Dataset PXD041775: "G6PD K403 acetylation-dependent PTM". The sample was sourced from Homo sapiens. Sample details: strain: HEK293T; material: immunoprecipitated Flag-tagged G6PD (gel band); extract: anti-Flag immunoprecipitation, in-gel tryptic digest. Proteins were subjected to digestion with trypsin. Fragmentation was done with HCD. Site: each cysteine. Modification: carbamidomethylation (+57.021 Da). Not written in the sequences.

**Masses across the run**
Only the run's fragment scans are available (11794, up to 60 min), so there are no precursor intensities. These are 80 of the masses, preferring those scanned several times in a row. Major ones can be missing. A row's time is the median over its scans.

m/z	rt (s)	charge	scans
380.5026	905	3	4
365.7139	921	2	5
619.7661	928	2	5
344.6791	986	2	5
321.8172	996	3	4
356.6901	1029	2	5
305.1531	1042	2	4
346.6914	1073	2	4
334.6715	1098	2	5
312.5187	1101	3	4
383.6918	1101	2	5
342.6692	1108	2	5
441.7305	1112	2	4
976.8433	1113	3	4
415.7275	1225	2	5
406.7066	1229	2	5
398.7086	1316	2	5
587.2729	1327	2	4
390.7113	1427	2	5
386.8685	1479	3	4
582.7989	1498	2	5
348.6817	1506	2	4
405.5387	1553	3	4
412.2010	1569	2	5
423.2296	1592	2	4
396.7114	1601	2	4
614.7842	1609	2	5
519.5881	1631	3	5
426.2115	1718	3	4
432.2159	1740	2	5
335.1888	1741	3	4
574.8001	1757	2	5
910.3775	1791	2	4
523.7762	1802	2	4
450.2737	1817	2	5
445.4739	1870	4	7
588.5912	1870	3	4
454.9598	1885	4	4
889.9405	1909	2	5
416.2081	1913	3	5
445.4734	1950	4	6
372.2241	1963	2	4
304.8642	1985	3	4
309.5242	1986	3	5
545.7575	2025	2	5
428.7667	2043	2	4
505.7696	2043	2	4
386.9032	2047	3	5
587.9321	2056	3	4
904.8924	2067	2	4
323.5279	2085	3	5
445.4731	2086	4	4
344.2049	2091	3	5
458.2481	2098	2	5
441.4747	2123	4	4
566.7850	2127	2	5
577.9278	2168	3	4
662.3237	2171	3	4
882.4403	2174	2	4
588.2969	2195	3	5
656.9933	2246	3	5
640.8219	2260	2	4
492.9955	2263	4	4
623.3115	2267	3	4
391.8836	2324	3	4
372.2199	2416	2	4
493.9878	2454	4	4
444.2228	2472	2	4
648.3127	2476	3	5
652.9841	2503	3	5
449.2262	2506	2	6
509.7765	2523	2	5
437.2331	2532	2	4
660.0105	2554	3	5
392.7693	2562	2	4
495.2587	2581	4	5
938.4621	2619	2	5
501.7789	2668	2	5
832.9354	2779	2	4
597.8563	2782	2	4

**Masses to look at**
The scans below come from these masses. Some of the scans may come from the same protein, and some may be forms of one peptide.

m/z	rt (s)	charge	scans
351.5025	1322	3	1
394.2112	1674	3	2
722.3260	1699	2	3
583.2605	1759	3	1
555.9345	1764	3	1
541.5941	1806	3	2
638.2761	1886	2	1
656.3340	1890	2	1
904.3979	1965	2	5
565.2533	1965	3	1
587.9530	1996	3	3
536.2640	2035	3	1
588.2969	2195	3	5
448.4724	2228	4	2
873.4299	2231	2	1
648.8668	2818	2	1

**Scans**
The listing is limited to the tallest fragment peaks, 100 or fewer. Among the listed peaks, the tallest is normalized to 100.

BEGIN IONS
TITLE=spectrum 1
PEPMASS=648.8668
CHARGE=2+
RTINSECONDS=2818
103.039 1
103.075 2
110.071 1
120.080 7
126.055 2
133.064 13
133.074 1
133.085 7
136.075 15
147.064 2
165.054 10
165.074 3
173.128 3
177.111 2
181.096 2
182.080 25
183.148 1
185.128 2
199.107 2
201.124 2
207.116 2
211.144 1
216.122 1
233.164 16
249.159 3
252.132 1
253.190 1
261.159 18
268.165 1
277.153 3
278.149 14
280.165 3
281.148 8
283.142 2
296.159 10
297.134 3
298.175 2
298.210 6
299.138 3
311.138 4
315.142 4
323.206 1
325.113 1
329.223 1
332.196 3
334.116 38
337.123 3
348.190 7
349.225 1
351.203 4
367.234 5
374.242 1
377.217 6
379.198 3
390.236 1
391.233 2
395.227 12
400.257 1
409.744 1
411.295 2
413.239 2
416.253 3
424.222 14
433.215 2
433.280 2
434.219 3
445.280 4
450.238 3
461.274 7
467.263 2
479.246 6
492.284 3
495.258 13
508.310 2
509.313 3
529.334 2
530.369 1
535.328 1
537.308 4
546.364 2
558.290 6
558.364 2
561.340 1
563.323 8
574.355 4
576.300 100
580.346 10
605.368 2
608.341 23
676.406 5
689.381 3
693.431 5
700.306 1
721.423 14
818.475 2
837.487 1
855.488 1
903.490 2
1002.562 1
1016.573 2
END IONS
Peak identities: [(182.080, "y1 +Y"), (281.148, "y2 +V"), (479.246, "y4 +PT"), (576.300, "y5 +P"), (689.381, "y6 +L"), (261.159, "b2 +LF"), (424.222, "b3 +Y"), (537.308, "b4 +L"), (608.341, "b5 +A"), (721.423, "b6 +L"), (818.475, "b7 +P"), (1016.573, "b9 +PT"), (558.290, "y5-H2O"), (855.488, "y8-H2O"), (233.164, "a2"), (509.313, "a4"), (580.346, "a5"), (693.431, "a6"), (173.128, "int(TV-CO)"), (181.096, "int(PT-H2O)"), (183.148, "int(LP-CO)"), (185.128, "int(LA)"), (199.107, "int(PT)"), (201.124, "int(TV)"), (211.144, "int(LP)"), (249.159, "int(YL-CO)"), (277.153, "int(YL)"), (278.149, "int(PPT-H2O)"), (280.165, "int(PTV-H2O)"), (283.142, "int(FY-CO)"), (296.159, "int(PPT)"), (298.175, "int(PTV)"), (298.210, "int(LAL)"), (311.138, "int(FY)"), (348.190, "int(YLA)"), (395.227, "int(PPTV)"), (461.274, "int(YLAL)"), (495.258, "int(FYLA)"), (120.080, "imm(F)"), (136.075, "imm(Y)")]
Likeliest peptide: LFYLALPPTVY, 0.99
Source protein: Glucose-6-phosphate 1-dehydrogenase (G6PD, P11413)

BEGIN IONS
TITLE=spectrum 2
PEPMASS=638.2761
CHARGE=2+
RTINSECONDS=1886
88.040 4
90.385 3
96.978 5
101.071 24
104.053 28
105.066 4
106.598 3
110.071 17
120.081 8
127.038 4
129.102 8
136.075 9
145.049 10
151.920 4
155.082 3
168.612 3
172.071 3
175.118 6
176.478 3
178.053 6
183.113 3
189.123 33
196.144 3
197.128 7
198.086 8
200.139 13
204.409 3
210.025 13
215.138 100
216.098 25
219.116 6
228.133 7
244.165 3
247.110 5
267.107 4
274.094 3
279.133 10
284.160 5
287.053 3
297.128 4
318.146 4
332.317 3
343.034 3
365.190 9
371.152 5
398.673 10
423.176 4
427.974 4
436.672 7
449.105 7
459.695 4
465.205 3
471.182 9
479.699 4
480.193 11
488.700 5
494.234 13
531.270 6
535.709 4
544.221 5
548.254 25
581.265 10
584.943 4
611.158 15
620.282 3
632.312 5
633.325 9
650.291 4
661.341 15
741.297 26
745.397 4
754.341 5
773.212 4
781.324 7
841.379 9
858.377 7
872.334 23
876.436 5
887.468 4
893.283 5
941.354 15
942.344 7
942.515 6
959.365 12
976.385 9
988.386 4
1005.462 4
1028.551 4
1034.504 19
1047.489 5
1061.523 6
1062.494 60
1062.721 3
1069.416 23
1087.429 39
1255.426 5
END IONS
Peak identities: [(189.123, "y2 +IG"), (228.133, "b2 +NI"), (365.190, "b3 +H"), (494.234, "b4 +E"), (581.265, "b5 +S"), (741.297, "b6 +C"), (371.152, "b6++"), (872.334, "b7 +M"), (436.672, "b7++"), (959.365, "b8 +S"), (480.193, "b8++"), (1087.429, "b9 +Q"), (544.221, "b9++"), (941.354, "b8-H2O"), (942.344, "b8-NH3"), (471.182, "b8-H2O++"), (1069.416, "b9-H2O"), (535.709, "b9-NH3++"), (200.139, "a2"), (101.071, "imm(Q)"), (104.053, "imm(M)"), (110.071, "imm(H)")]
Likeliest peptide: NIHESCMSQIG, 0.99
Source protein: Glucose-6-phosphate 1-dehydrogenase (G6PD, P11413)

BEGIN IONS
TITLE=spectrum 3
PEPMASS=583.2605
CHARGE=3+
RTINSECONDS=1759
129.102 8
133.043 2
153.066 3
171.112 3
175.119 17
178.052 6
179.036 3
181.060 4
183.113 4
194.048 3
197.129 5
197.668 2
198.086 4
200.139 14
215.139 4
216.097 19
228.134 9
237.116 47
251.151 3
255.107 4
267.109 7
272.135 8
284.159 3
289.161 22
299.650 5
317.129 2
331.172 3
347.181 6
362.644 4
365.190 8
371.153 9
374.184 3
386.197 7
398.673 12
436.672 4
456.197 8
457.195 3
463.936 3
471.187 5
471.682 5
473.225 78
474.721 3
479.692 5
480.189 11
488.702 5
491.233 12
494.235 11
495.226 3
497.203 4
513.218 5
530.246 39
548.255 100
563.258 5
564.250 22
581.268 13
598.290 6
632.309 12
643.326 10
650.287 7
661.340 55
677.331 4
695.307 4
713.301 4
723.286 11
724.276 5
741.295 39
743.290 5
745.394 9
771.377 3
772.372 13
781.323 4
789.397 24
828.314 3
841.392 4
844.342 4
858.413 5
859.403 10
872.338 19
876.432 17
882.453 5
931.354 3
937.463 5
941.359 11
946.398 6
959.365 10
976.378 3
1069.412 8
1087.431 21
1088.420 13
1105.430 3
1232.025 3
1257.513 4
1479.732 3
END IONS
Relative to scan 2, this peptide measures about 472.22 Da heavier. The peaks in common include scan 2's b5, b6, b6++, b7, b7++, b8, b8++ and b9. Moved by the same mass: scan 2's y2 to 661.340 (y5 here).
Peak identities: [(175.119, "y1 +R"), (289.161, "y2 +N"), (491.233, "y3 +W[Oxidation]"), (548.255, "y4 +G"), (661.340, "y5 +I"), (331.172, "y5++"), (789.397, "y6 +Q"), (876.432, "y7 +S"), (228.134, "b2 +NI"), (365.190, "b3 +H"), (494.235, "b4 +E"), (581.268, "b5 +S"), (741.295, "b6 +C"), (371.153, "b6++"), (872.338, "b7 +M"), (436.672, "b7++"), (959.365, "b8 +S"), (480.189, "b8++"), (1087.431, "b9 +Q"), (272.135, "y2-NH3"), (473.225, "y3-H2O"), (530.246, "y4-H2O"), (772.372, "y6-NH3"), (858.413, "y7-H2O"), (859.403, "y7-NH3"), (495.226, "y8-H2O++"), (347.181, "b3-H2O"), (563.258, "b5-H2O"), (723.286, "b6-H2O"), (724.276, "b6-NH3"), (362.644, "b6-NH3++"), (941.359, "b8-H2O"), (471.187, "b8-H2O++"), (471.682, "b8-NH3++"), (1069.412, "b9-H2O"), (200.139, "a2"), (713.301, "a6"), (844.342, "a7"), (171.112, "int(IG)"), (198.086, "int(SQ-H2O)"), (216.097, "int(SQ)"), (251.151, "int(IH)"), (267.109, "int(HE)"), (133.043, "imm(C(cam))")]
Likeliest peptide: NIHESCMSQIGW[Oxidation]NR, 0.90
Source protein: Glucose-6-phosphate 1-dehydrogenase (G6PD, P11413)

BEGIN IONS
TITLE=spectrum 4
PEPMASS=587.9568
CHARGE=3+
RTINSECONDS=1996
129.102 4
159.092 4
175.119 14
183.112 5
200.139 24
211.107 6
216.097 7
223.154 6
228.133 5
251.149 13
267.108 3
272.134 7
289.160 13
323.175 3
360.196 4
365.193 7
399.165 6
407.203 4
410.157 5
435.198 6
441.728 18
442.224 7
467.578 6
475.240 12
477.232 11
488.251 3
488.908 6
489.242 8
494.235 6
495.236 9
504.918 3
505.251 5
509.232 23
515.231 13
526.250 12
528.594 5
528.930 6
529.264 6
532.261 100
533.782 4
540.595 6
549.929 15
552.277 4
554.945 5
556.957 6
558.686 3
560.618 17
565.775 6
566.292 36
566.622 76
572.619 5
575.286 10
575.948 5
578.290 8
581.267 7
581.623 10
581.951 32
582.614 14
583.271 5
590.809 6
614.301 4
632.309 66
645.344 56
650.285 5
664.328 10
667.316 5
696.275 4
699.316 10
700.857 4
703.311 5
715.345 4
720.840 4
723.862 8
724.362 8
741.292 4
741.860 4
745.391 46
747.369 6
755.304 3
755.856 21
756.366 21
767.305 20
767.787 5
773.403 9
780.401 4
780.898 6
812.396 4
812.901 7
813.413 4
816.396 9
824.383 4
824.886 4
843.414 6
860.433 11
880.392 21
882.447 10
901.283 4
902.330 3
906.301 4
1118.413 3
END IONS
Peak identities: [(175.119, "y1 +R"), (289.160, "y2 +N"), (360.196, "y3 +A"), (488.251, "y4 +Q"), (575.286, "y5 +S"), (632.309, "y6 +G"), (745.391, "y7 +L"), (882.447, "y8 +H"), (441.728, "y8++"), (533.782, "y10++ +AL"), (590.809, "y11++ +N"), (664.328, "y12++ +M[Oxidation]"), (488.908, "y13+++ +H"), (824.886, "y15++ +N[Ammonia-loss]S"), (211.107, "b2 +LN[Ammonia-loss]"), (435.198, "b4 +SH"), (696.275, "b6 +M[Oxidation]N"), (767.305, "b7 +A"), (880.392, "b8 +L"), (509.232, "b9++ +H"), (565.775, "b10++ +L"), (272.134, "y2-NH3"), (614.301, "y6-H2O"), (723.862, "y13-H2O++"), (703.311, "b7-CH4SO"), (816.396, "b8-CH4SO"), (183.112, "a2"), (407.203, "a4"), (581.951, "precursor-H2O+++"), (489.242, "y13+++ 13C"), (724.362, "y13-H2O++ 13C")]
Likeliest peptide: LN[Ammonia-loss]SHM[Oxidation]NALHLGSQANR, 0.30
Source protein: Glucose-6-phosphate 1-dehydrogenase (G6PD, P11413), if the peptide is right

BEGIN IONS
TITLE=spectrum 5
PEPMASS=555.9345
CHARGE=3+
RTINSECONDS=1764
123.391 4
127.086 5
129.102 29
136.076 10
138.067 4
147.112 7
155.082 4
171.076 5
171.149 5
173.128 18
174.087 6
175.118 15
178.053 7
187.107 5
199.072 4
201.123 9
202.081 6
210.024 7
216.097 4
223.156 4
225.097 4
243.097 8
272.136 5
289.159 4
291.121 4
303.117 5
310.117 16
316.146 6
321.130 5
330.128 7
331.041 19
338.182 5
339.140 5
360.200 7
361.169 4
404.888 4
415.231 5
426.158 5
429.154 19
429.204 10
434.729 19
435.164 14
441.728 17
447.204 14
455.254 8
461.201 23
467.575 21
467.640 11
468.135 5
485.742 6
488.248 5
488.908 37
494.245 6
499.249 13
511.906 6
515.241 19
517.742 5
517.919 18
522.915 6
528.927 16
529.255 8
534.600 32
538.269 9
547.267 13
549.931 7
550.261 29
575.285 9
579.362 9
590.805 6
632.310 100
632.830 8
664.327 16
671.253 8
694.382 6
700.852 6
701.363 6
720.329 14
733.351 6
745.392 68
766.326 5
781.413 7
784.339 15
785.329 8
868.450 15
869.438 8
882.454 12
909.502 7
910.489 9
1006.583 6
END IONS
Peak identities: [(175.118, "y1 +R"), (289.159, "y2 +N"), (360.200, "y3 +A"), (575.285, "y5 +SQ"), (632.310, "y6 +G"), (745.392, "y7 +L"), (882.454, "y8 +H"), (441.728, "y8++"), (590.805, "y11++ +NAL"), (664.327, "y12++ +M[Oxidation]"), (488.908, "y13+++ +H"), (517.919, "y14+++ +S"), (202.081, "b2 +NS"), (339.140, "b3 +H"), (671.253, "b6 +M[Oxidation]NA"), (784.339, "b7 +L"), (461.201, "b8++ +H"), (517.742, "b9++ +L"), (272.136, "y2-NH3"), (321.130, "b3-H2O"), (766.326, "b7-H2O"), (174.087, "a2"), (534.600, "precursor-CH4SO+++"), (549.931, "precursor-H2O+++"), (550.261, "precursor-NH3+++")]
Likeliest peptide: NSHM[Oxidation]NALHLGSQANR, 0.99
Source protein: Glucose-6-phosphate 1-dehydrogenase (G6PD, P11413)

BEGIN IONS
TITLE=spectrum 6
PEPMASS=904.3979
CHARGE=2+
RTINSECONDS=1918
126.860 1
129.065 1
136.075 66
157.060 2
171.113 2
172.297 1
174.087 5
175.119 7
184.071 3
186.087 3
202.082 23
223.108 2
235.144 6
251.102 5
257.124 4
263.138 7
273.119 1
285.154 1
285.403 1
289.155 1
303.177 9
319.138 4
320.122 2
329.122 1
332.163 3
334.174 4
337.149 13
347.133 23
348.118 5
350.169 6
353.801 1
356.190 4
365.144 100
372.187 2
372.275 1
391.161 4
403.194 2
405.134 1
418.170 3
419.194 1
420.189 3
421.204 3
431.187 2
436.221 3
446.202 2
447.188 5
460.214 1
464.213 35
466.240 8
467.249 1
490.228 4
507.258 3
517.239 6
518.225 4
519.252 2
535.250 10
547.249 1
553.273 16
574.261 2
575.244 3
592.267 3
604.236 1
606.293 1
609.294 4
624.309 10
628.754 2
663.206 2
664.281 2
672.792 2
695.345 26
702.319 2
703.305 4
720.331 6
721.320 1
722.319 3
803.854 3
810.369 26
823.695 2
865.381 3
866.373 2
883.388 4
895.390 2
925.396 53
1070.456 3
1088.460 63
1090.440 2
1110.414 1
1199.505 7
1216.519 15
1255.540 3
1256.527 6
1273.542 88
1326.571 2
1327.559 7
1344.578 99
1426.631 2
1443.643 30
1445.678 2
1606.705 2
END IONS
Peak identities: [(175.119, "y1 +R"), (303.177, "y2 +Q"), (466.240, "y3 +Y"), (553.273, "y4 +S"), (624.309, "y5 +A"), (695.345, "y6 +A"), (810.369, "y7 +D"), (925.396, "y8 +D"), (1088.460, "y9 +Y"), (1216.519, "y10 +Q"), (1273.542, "y11 +G"), (1344.578, "y12 +A"), (672.792, "y12++"), (1443.643, "y13 +V"), (722.319, "y13++"), (1606.705, "y14 +Y"), (803.854, "y14++"), (202.082, "b2 +NS"), (365.144, "b3 +Y"), (464.213, "b4 +V"), (535.250, "b5 +A"), (592.267, "b6 +G"), (720.331, "b7 +Q"), (883.388, "b8 +Y"), (606.293, "y5-H2O"), (1070.456, "y9-H2O"), (1199.505, "y10-NH3"), (1256.527, "y11-NH3"), (628.754, "y11-NH3++"), (1326.571, "y12-H2O"), (1327.559, "y12-NH3"), (664.281, "y12-NH3++"), (1426.631, "y13-NH3"), (184.071, "b2-H2O"), (347.133, "b3-H2O"), (348.118, "b3-NH3"), (446.202, "b4-H2O"), (447.188, "b4-NH3"), (517.239, "b5-H2O"), (518.225, "b5-NH3"), (574.261, "b6-H2O"), (575.244, "b6-NH3"), (702.319, "b7-H2O"), (703.305, "b7-NH3"), (865.381, "b8-H2O"), (866.373, "b8-NH3"), (174.087, "a2"), (337.149, "a3"), (507.258, "a5"), (895.390, "precursor-H2O++"), (129.065, "int(AG)"), (171.113, "int(VA)"), (186.087, "int(GQ)"), (223.108, "int(SY-CO)"), (235.144, "int(YV-CO)"), (251.102, "int(SY)"), (257.124, "int(AGQ)"), (263.138, "int(YV)"), (334.174, "int(YVA)"), (350.169, "int(SYV)"), (356.190, "int(VAGQ)"), (420.189, "int(AGQY)"), (421.204, "int(SYVA)"), (136.075, "imm(Y)")]
Likeliest peptide: NSYVAGQYDDAASYQR, 0.99
Source protein: Glucose-6-phosphate 1-dehydrogenase (G6PD, P11413)

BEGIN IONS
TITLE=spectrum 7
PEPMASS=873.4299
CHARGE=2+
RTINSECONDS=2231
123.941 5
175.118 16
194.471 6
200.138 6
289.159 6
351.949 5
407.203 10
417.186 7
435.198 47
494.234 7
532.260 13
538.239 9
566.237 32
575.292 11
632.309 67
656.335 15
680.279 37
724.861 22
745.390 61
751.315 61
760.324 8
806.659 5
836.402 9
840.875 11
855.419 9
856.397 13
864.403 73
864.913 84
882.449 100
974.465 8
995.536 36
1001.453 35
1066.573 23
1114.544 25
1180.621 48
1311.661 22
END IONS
Against scan 5, the neutral mass is about 80.06 Da heavier. Shared peaks include that scan's y1, y2, y5, y6, y7 and y8. Shifted by that mass: that scan's b6 to 751.315 (b7 here), b7 to 864.403 (b8 here).
Peak identities: [(175.118, "y1 +R"), (289.159, "y2 +N"), (575.292, "y5 +SQA"), (632.309, "y6 +G"), (745.390, "y7 +L"), (882.449, "y8 +H"), (995.536, "y9 +L"), (1066.573, "y10 +A"), (1180.621, "y11 +N"), (1311.661, "y12 +M"), (656.335, "y12++"), (724.861, "y13++ +H"), (435.198, "b4"), (566.237, "b5 +M"), (680.279, "b6 +N"), (751.315, "b7 +A"), (864.403, "b8 +L"), (1001.453, "b9 +H"), (1114.544, "b10 +L"), (417.186, "b4-H2O"), (407.203, "a4"), (538.239, "a5"), (836.402, "a8"), (864.913, "precursor-NH3++")]
Likeliest peptide: LN[Ammonia-loss]SHMNALHLGSQANR, 0.70
Source protein: Glucose-6-phosphate 1-dehydrogenase (G6PD, P11413), if the peptide is right

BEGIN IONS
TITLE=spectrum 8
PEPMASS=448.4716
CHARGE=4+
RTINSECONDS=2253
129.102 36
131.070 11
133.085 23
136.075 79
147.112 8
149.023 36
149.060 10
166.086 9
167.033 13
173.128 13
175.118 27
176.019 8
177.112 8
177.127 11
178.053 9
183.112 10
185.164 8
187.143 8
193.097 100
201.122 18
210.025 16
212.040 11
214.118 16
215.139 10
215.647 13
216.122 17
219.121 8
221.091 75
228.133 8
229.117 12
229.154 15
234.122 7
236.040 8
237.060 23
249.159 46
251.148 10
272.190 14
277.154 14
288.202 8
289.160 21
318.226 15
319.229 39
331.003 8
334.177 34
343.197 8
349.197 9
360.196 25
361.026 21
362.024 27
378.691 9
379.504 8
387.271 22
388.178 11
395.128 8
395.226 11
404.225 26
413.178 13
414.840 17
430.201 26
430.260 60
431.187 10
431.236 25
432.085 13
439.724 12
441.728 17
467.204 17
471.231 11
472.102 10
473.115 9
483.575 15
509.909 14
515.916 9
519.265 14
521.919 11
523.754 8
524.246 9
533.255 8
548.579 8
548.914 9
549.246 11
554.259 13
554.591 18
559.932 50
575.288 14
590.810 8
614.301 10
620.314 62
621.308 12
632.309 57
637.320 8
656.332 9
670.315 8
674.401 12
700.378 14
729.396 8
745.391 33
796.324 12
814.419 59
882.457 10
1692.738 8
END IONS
Peak identities: [(175.118, "y1 +R"), (289.160, "y2 +N"), (360.196, "y3 +A"), (575.288, "y5 +SQ"), (632.309, "y6 +G"), (745.391, "y7 +L"), (882.457, "y8 +H"), (441.728, "y8++"), (590.810, "y11++ +NAL"), (656.332, "y12++ +M"), (483.575, "y13+++ +H"), (471.231, "y4-NH3"), (614.301, "y6-H2O"), (228.133, "a2")]
Likeliest peptide: [Formyl]-LNSHMNALHLGSQANR, 0.45; LNS[Formyl]HMNALHLGSQANR, 0.45
The doubt is over which residue is modified.
Source protein: Glucose-6-phosphate 1-dehydrogenase (G6PD, P11413)

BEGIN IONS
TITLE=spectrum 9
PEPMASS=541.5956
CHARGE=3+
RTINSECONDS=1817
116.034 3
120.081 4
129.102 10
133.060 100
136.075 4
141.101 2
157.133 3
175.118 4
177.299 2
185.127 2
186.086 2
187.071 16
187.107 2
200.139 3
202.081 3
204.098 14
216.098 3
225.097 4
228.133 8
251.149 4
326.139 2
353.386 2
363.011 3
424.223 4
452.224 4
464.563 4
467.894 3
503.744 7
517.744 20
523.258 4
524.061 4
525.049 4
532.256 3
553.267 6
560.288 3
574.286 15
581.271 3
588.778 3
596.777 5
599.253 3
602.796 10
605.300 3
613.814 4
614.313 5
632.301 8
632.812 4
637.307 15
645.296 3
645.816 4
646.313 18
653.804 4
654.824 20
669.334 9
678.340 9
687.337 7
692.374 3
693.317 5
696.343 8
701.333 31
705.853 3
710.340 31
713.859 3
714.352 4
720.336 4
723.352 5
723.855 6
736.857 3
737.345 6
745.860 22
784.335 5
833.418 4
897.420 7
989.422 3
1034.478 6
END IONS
Peak identities: [(133.060, "y1 +N"), (204.098, "y2 +A"), (228.133, "b2 +LN"), (452.224, "b4 +SH"), (599.253, "b5 +M[Oxidation]"), (784.335, "b7 +NA"), (897.420, "b8 +L"), (1034.478, "b9 +H"), (517.744, "b9++"), (574.286, "b10++ +L"), (602.796, "b11++ +G"), (646.313, "b12++ +S"), (710.340, "b13++ +Q"), (745.860, "b14++ +A"), (116.034, "y1-NH3"), (186.086, "y2-H2O"), (187.071, "y2-NH3"), (720.336, "b7-CH4SO"), (833.418, "b8-CH4SO"), (637.307, "b12-H2O++"), (701.333, "b13-H2O++"), (736.857, "b14-H2O++"), (737.345, "b14-NH3++"), (200.139, "a2"), (157.133, "int(AL-CO)"), (185.127, "int(AL)"), (202.081, "int(NS)"), (216.098, "int(SQ)"), (225.097, "int(SH)"), (251.149, "int(LH)")]
Likeliest peptide: LNSHM[Oxidation]NALHLGSQAN, 0.99
Source protein: Glucose-6-phosphate 1-dehydrogenase (G6PD, P11413)

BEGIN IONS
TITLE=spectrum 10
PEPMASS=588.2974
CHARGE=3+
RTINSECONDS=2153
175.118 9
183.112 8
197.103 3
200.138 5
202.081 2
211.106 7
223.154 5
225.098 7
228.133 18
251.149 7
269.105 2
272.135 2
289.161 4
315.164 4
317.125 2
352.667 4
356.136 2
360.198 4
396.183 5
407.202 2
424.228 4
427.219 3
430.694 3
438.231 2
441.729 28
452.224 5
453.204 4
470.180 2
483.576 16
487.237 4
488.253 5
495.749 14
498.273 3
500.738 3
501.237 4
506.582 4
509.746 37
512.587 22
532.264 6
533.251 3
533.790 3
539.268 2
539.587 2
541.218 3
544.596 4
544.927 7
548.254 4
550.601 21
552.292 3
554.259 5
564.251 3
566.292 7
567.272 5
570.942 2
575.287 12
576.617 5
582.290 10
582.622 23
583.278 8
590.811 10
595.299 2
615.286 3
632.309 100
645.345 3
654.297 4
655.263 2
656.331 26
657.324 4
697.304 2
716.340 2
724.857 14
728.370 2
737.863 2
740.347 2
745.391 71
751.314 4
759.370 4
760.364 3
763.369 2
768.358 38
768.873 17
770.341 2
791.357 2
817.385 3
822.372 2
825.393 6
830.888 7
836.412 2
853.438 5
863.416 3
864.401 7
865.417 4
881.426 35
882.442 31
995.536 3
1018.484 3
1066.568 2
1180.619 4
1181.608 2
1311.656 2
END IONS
Compared with scan 5, this peptide measures about 97.09 Da heavier. Recurring here: that scan's y2, y3, y5, y6, y7, y8, y8++ and y11++. Shifted by that mass, divided by the ion's charge: scan 5's b7 to 881.426 (b8 here), b8++ to 509.746 (b9++ here), b9++ to 566.292 (b10++ here).
Peak identities: [(175.118, "y1 +R"), (289.161, "y2 +N"), (360.198, "y3 +A"), (488.253, "y4 +Q"), (575.287, "y5 +S"), (632.309, "y6 +G"), (745.391, "y7 +L"), (882.442, "y8 +H"), (441.729, "y8++"), (995.536, "y9 +L"), (498.273, "y9++"), (1066.568, "y10 +A"), (533.790, "y10++"), (1180.619, "y11 +N"), (590.811, "y11++"), (1311.656, "y12 +M"), (656.331, "y12++"), (724.857, "y13++ +H"), (483.576, "y13+++"), (512.587, "y14+++ +S"), (825.393, "y15++ +N"), (550.601, "y15+++"), (228.133, "b2 +LN"), (315.164, "b3 +S"), (452.224, "b4 +H"), (697.304, "b6 +MN"), (881.426, "b8 +AL"), (1018.484, "b9 +H"), (509.746, "b9++"), (566.292, "b10++ +L"), (737.863, "b14++"), (272.135, "y2-NH3"), (615.286, "y6-NH3"), (728.370, "y7-NH3"), (865.417, "y8-NH3"), (716.340, "y13-NH3++"), (759.370, "y14-H2O++"), (211.106, "b2-NH3"), (751.314, "b7-NH3"), (863.416, "b8-H2O"), (864.401, "b8-NH3"), (500.738, "b9-H2O++"), (501.237, "b9-NH3++"), (200.138, "a2"), (424.228, "a4"), (582.290, "precursor-H2O+++"), (582.622, "precursor-NH3+++"), (197.103, "int(SH-CO)"), (202.081, "int(NS)"), (223.154, "int(LH-CO)"), (225.098, "int(SH)"), (251.149, "int(LH)"), (269.105, "int(HM)"), (317.125, "int(MNA)"), (356.136, "int(SHM)"), (470.180, "int(NSHM)")]
Likeliest peptide: LNSHMNALHLGSQANR, 0.99
Source protein: Glucose-6-phosphate 1-dehydrogenase (G6PD, P11413)

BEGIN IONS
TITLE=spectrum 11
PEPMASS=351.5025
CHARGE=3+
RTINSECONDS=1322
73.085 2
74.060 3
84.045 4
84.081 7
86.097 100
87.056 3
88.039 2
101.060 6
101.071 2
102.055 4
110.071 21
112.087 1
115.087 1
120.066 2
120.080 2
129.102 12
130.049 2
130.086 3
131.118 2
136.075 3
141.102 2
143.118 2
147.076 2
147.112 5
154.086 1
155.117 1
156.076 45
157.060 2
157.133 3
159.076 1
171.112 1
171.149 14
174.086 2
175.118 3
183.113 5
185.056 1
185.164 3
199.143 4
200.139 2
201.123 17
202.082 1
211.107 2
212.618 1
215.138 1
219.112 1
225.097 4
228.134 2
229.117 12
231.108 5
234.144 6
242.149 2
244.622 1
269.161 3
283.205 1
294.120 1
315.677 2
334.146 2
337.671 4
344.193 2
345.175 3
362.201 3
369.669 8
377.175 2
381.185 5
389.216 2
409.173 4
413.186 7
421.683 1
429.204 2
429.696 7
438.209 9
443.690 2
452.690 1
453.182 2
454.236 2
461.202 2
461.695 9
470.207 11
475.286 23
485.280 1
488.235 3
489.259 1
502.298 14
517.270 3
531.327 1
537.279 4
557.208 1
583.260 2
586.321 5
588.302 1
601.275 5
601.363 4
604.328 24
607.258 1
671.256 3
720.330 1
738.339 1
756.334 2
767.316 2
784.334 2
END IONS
Against scan 10, the neutral mass is about 710.38 Da lighter. The peaks in common include that scan's b2. Shifted by that mass, divided by the ion's charge: scan 10's y12 to 601.275 (y5 here), y13++ to 369.669 (y6++ here), y15++ to 470.207 (y8++ here).
Peak identities: [(156.076, "y1 +H"), (269.161, "y2 +L"), (454.236, "y4 +NA"), (601.275, "y5 +M[Oxidation]"), (738.339, "y6 +H"), (369.669, "y6++"), (413.186, "y7++ +S"), (470.207, "y8++ +N"), (228.134, "b2 +LN"), (784.334, "b7"), (219.112, "y4-NH3++"), (537.279, "y5-CH4SO"), (337.671, "y6-CH4SO++"), (381.185, "y7-CH4SO++"), (438.209, "y8-CH4SO++"), (461.202, "y8-H2O++"), (461.695, "y8-NH3++"), (211.107, "b2-NH3"), (767.316, "b7-NH3"), (200.139, "a2"), (174.086, "int(NS-CO)"), (202.082, "int(NS)"), (225.097, "int(SH)"), (86.097, "imm(L/I)"), (87.056, "imm(N)"), (110.071, "imm(H)")]
Likeliest peptide: LNSHM[Oxidation]NALH, 0.99
Source protein: Glucose-6-phosphate 1-dehydrogenase (G6PD, P11413)

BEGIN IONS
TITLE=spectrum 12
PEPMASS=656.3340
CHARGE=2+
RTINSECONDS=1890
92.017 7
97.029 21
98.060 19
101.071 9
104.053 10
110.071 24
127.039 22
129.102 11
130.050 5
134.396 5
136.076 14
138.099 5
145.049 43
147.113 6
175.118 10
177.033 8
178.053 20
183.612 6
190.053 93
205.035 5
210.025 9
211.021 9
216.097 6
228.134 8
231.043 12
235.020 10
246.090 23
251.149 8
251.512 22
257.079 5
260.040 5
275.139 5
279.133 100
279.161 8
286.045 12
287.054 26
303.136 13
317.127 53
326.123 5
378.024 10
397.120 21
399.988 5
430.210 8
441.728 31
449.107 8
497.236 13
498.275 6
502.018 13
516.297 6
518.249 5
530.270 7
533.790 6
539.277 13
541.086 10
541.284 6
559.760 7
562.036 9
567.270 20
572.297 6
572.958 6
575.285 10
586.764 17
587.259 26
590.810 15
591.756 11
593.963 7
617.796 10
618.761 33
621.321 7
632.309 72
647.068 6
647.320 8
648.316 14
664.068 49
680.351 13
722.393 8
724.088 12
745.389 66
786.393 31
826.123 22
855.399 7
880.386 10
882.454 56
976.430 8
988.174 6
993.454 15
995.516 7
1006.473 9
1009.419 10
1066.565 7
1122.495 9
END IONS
Against scan 10, this peptide measures about 451.22 Da lighter. Recurring here: scan 10's y6, y7, y8, y8++, y9++, y10, y10++ and y11++. Moved by the same mass: that scan's b6 to 246.090 (b2 here), b8 to 430.210 (b4 here), b9 to 567.270 (b5 here).
Peak identities: [(175.118, "y1 +R"), (575.285, "y5"), (632.309, "y6 +G"), (745.389, "y7 +L"), (882.454, "y8 +H"), (441.728, "y8++"), (498.275, "y9++ +L"), (1066.565, "y10 +A"), (533.790, "y10++"), (590.810, "y11++ +N"), (246.090, "b2 +MN"), (317.127, "b3 +A"), (430.210, "b4 +L"), (567.270, "b5 +H"), (680.351, "b6 +L"), (1006.473, "b10-NH3"), (539.277, "a5"), (647.320, "precursor-H2O++"), (101.071, "imm(Q)"), (104.053, "imm(M)"), (110.071, "imm(H)")]
Likeliest peptide: MNALHLGSQANR, 0.99
Source protein: Glucose-6-phosphate 1-dehydrogenase (G6PD, P11413)

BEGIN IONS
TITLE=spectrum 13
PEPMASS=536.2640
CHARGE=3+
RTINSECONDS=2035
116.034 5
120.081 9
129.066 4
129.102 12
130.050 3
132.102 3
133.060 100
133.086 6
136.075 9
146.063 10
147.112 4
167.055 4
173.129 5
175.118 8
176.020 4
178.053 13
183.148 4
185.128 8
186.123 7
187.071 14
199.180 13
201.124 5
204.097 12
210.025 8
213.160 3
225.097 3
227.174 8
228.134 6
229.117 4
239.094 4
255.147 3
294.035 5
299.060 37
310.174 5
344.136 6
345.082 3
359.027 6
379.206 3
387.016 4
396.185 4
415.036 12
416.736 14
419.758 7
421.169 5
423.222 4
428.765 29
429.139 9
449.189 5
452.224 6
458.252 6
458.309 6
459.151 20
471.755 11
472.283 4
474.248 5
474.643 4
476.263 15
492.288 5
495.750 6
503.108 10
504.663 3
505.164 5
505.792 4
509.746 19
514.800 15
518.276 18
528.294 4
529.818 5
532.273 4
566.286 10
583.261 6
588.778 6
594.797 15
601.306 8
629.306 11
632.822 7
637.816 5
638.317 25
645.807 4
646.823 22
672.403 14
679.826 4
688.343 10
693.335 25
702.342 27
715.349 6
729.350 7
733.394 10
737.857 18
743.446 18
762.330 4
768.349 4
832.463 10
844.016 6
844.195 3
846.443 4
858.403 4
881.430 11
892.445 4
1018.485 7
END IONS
Against scan 9, this peptide measures about 15.99 Da lighter. Shared peaks include scan 9's b2, b4, y1 and y2. Moved by the same mass, divided by the ion's charge: scan 9's b5 to 583.261, b7 to 768.349, b8 to 881.430, b9 to 1018.485, b9++ to 509.746.
Peak identities: [(133.060, "y1 +N"), (204.097, "y2 +A"), (646.823, "y12++"), (228.134, "b2 +LN"), (452.224, "b4 +SH"), (583.261, "b5 +M"), (768.349, "b7 +NA"), (881.430, "b8 +L"), (1018.485, "b9 +H"), (509.746, "b9++"), (566.286, "b10++ +L"), (594.797, "b11++ +G"), (638.317, "b12++ +S"), (702.342, "b13++ +Q"), (737.857, "b14++ +A"), (116.034, "y1-NH3"), (187.071, "y2-NH3"), (637.816, "y12-H2O++"), (629.306, "b12-H2O++"), (693.335, "b13-H2O++"), (729.350, "b14-NH3++")]
Likeliest peptide: LNSHMNALHLGSQAN, 0.99
Source protein: Glucose-6-phosphate 1-dehydrogenase (G6PD, P11413)

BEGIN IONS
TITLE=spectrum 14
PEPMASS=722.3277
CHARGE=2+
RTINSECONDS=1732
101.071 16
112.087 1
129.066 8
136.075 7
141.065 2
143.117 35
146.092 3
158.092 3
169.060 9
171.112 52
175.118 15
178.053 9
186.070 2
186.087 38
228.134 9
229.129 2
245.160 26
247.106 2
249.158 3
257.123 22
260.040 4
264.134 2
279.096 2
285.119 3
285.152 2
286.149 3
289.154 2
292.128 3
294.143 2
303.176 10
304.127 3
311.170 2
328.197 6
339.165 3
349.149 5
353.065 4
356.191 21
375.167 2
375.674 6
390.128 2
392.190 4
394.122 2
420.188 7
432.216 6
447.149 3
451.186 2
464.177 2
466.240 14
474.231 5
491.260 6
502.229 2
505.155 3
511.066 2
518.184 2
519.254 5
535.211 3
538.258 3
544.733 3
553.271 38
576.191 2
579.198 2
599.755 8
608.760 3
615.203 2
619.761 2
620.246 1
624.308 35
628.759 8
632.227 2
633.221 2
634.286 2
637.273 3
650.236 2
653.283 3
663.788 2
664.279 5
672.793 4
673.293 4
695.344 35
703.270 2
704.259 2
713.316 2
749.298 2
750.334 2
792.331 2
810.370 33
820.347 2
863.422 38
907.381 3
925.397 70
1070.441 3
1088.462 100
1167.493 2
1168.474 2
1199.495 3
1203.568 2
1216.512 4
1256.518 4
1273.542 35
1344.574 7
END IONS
Relative to scan 6, the neutral mass is about 364.14 Da lighter. The peaks in common include scan 6's y6, y7, y8, y9, y10, y11, y12 and y12++. Moved by the same mass: that scan's b5 to 171.112 (b2 here), b6 to 228.134 (b3 here), b7 to 356.191 (b4 here), b8 to 519.254 (b5 here).
Peak identities: [(175.118, "y1 +R"), (303.176, "y2 +Q"), (466.240, "y3 +Y"), (553.271, "y4 +S"), (624.308, "y5 +A"), (695.344, "y6 +A"), (810.370, "y7 +D"), (925.397, "y8 +D"), (1088.462, "y9 +Y"), (544.733, "y9++"), (1216.512, "y10 +Q"), (608.760, "y10++"), (1273.542, "y11 +G"), (637.273, "y11++"), (1344.574, "y12 +A"), (672.793, "y12++"), (171.112, "b2 +VA"), (228.134, "b3 +G"), (356.191, "b4 +Q"), (519.254, "b5 +Y"), (634.286, "b6 +D"), (820.347, "b8 +DA"), (158.092, "y1-NH3"), (286.149, "y2-NH3"), (907.381, "y8-H2O"), (1070.441, "y9-H2O"), (1199.495, "y10-NH3"), (599.755, "y10-H2O++"), (1256.518, "y11-NH3"), (628.759, "y11-NH3++"), (663.788, "y12-H2O++"), (664.279, "y12-NH3++"), (339.165, "b4-NH3"), (502.229, "b5-NH3"), (143.117, "a2"), (328.197, "a4"), (491.260, "a5"), (713.316, "precursor-H2O++"), (129.066, "int(AG)"), (186.087, "int(GQ)"), (257.123, "int(AGQ)"), (264.134, "int(QY-CO)"), (279.096, "int(YD)"), (292.128, "int(QY)"), (349.149, "int(GQY)"), (394.122, "int(YDD)"), (420.188, "int(AGQY)"), (464.177, "int(GQYD)"), (101.071, "imm(Q)"), (112.087, "imm(R-NH3)"), (136.075, "imm(Y)"), (673.293, "y12++ 13C")]
Likeliest peptide: VAGQYDDAASYQR, 0.99
Source protein: Glucose-6-phosphate 1-dehydrogenase (G6PD, P11413)

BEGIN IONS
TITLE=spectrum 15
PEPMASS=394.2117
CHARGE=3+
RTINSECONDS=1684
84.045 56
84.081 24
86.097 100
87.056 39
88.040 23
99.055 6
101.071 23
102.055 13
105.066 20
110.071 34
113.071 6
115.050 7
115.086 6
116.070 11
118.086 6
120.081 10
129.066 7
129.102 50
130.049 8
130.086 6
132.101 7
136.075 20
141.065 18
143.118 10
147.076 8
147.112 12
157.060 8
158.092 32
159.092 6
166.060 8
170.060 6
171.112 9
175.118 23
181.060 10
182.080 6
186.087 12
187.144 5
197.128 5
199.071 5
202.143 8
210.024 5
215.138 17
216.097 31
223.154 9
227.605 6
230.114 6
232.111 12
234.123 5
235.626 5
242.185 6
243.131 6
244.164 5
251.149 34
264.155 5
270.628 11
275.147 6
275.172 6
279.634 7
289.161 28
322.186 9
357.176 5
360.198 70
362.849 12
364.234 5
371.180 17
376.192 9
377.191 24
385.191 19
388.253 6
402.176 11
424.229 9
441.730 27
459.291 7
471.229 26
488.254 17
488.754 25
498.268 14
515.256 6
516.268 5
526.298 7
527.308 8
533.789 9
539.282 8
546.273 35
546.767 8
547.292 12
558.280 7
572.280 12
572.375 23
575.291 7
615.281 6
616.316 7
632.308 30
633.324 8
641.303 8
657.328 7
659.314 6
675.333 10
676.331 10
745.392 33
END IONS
Against scan 12, this peptide measures about 131.04 Da lighter. Shared peaks include that scan's y1, y5, y6, y7, y8++, y9++ and y10++. Shifted by that mass: scan 12's b3 to 186.087 (b2 here).
Peak identities: [(175.118, "y1 +R"), (289.161, "y2 +N"), (360.198, "y3 +A"), (488.254, "y4 +Q"), (575.291, "y5 +S"), (632.308, "y6 +G"), (745.392, "y7 +L"), (441.730, "y8++ +H"), (498.268, "y9++ +L"), (533.789, "y10++ +A"), (186.087, "b2 +NA"), (471.229, "y4-NH3"), (279.634, "y5-NH3++"), (615.281, "y6-NH3"), (87.056, "a1"), (158.092, "a2"), (322.186, "int(ALH)"), (364.234, "int(LHL)"), (84.045, "imm(Q-NH3)"), (86.097, "imm(L/I)"), (101.071, "imm(Q)"), (110.071, "imm(H)")]
Likeliest peptide: NALHLGSQANR, 0.99
Source protein: Glucose-6-phosphate 1-dehydrogenase (G6PD, P11413)

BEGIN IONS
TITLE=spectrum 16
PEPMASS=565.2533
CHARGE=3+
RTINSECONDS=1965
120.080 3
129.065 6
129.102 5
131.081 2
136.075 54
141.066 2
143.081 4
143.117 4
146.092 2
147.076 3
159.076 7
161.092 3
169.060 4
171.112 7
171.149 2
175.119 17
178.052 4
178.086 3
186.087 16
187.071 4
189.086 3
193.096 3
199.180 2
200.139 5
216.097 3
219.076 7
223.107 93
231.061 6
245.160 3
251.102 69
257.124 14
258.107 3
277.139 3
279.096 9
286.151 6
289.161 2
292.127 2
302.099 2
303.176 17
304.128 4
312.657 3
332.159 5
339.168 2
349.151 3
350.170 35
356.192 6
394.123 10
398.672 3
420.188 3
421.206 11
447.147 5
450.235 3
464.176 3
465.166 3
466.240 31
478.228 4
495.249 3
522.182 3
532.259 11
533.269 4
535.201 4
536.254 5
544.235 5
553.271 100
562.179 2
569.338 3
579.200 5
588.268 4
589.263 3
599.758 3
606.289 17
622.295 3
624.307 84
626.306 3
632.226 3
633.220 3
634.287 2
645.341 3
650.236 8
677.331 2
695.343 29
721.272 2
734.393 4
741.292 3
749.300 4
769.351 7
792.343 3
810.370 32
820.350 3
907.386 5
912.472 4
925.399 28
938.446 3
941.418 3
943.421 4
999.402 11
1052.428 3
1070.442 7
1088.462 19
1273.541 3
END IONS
Compared with scan 6, this peptide measures about 114.04 Da lighter. The peaks in common include scan 6's y3, y4, y5, y6, y7, y8, y9 and y11. Shifted by that mass: scan 6's b3 to 251.102 (b2 here), b4 to 350.170 (b3 here), b5 to 421.206 (b4 here), b6 to 478.228 (b5 here), b7 to 606.289 (b6 here).
Peak identities: [(175.119, "y1 +R"), (303.176, "y2 +Q"), (466.240, "y3 +Y"), (553.271, "y4 +S"), (277.139, "y4++"), (624.307, "y5 +A"), (312.657, "y5++"), (695.343, "y6 +A"), (810.370, "y7 +D"), (925.399, "y8 +D"), (1088.462, "y9 +Y"), (1273.541, "y11 +GQ"), (251.102, "b2 +SY"), (350.170, "b3 +V"), (421.206, "b4 +A"), (478.228, "b5 +G"), (606.289, "b6 +Q"), (769.351, "b7 +Y"), (999.402, "b9 +DD"), (1070.442, "b10 +A"), (286.151, "y2-NH3"), (677.331, "y6-H2O"), (339.168, "y6-H2O++"), (907.386, "y8-H2O"), (599.758, "y10-H2O++"), (332.159, "b3-H2O"), (589.263, "b6-NH3"), (1052.428, "b10-H2O"), (223.107, "a2"), (450.235, "a5"), (129.065, "int(AG)"), (131.081, "int(AS-CO)"), (141.066, "int(AS-H2O)"), (143.081, "int(AA)"), (143.117, "int(VA-CO)"), (159.076, "int(AS)"), (171.112, "int(VA)"), (186.087, "int(GQ)"), (187.071, "int(DA)"), (231.061, "int(DD)"), (257.124, "int(AGQ)"), (258.107, "int(DAA)"), (279.096, "int(YD)"), (292.127, "int(QY)"), (302.099, "int(DDA)"), (349.151, "int(GQY)"), (356.192, "int(VAGQ)"), (394.123, "int(YDD)"), (420.188, "int(AGQY)"), (464.176, "int(GQYD)"), (522.182, "int(QYDD)"), (136.075, "imm(Y)")]
Likeliest peptide: SYVAGQYDDAASYQR, 0.99
Source protein: Glucose-6-phosphate 1-dehydrogenase (G6PD, P11413)

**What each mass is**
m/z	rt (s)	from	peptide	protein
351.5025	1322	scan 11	LNSHM[Oxidation]NALH	G6PD
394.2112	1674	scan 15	NALHLGSQANR	G6PD
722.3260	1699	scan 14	VAGQYDDAASYQR	G6PD
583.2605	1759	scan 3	NIHESCMSQIGW[Oxidation]NR	G6PD
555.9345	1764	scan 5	NSHM[Oxidation]NALHLGSQANR	G6PD
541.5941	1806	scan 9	LNSHM[Oxidation]NALHLGSQAN	G6PD
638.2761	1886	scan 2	NIHESCMSQIG	G6PD
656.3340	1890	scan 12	MNALHLGSQANR	G6PD
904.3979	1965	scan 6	NSYVAGQYDDAASYQR	G6PD
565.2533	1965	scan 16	SYVAGQYDDAASYQR	G6PD
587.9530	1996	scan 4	LN[Ammonia-loss]SHM[Oxidation]NALHLGSQANR (only a guess)	G6PD, if the peptide is right
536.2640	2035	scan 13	LNSHMNALHLGSQAN	G6PD
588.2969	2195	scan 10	LNSHMNALHLGSQANR	G6PD
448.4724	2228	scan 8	[Formyl]-LNSHMNALHLGSQANR (site uncertain)	G6PD
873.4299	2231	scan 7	LN[Ammonia-loss]SHMNALHLGSQANR (uncertain)	G6PD, if the peptide is right
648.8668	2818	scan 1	LFYLALPPTVY	G6PD

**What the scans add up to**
- Scans 1, 2, 3, 5, 6, 8, 9, 10, 11, 12, 13, 14, 15 and 16: 12 peptides of Glucose-6-phosphate 1-dehydrogenase (G6PD, P11413). These scans cover residues 105-147 and 153-166 of its 515 residues. Scans 4 and 7 may belong here too.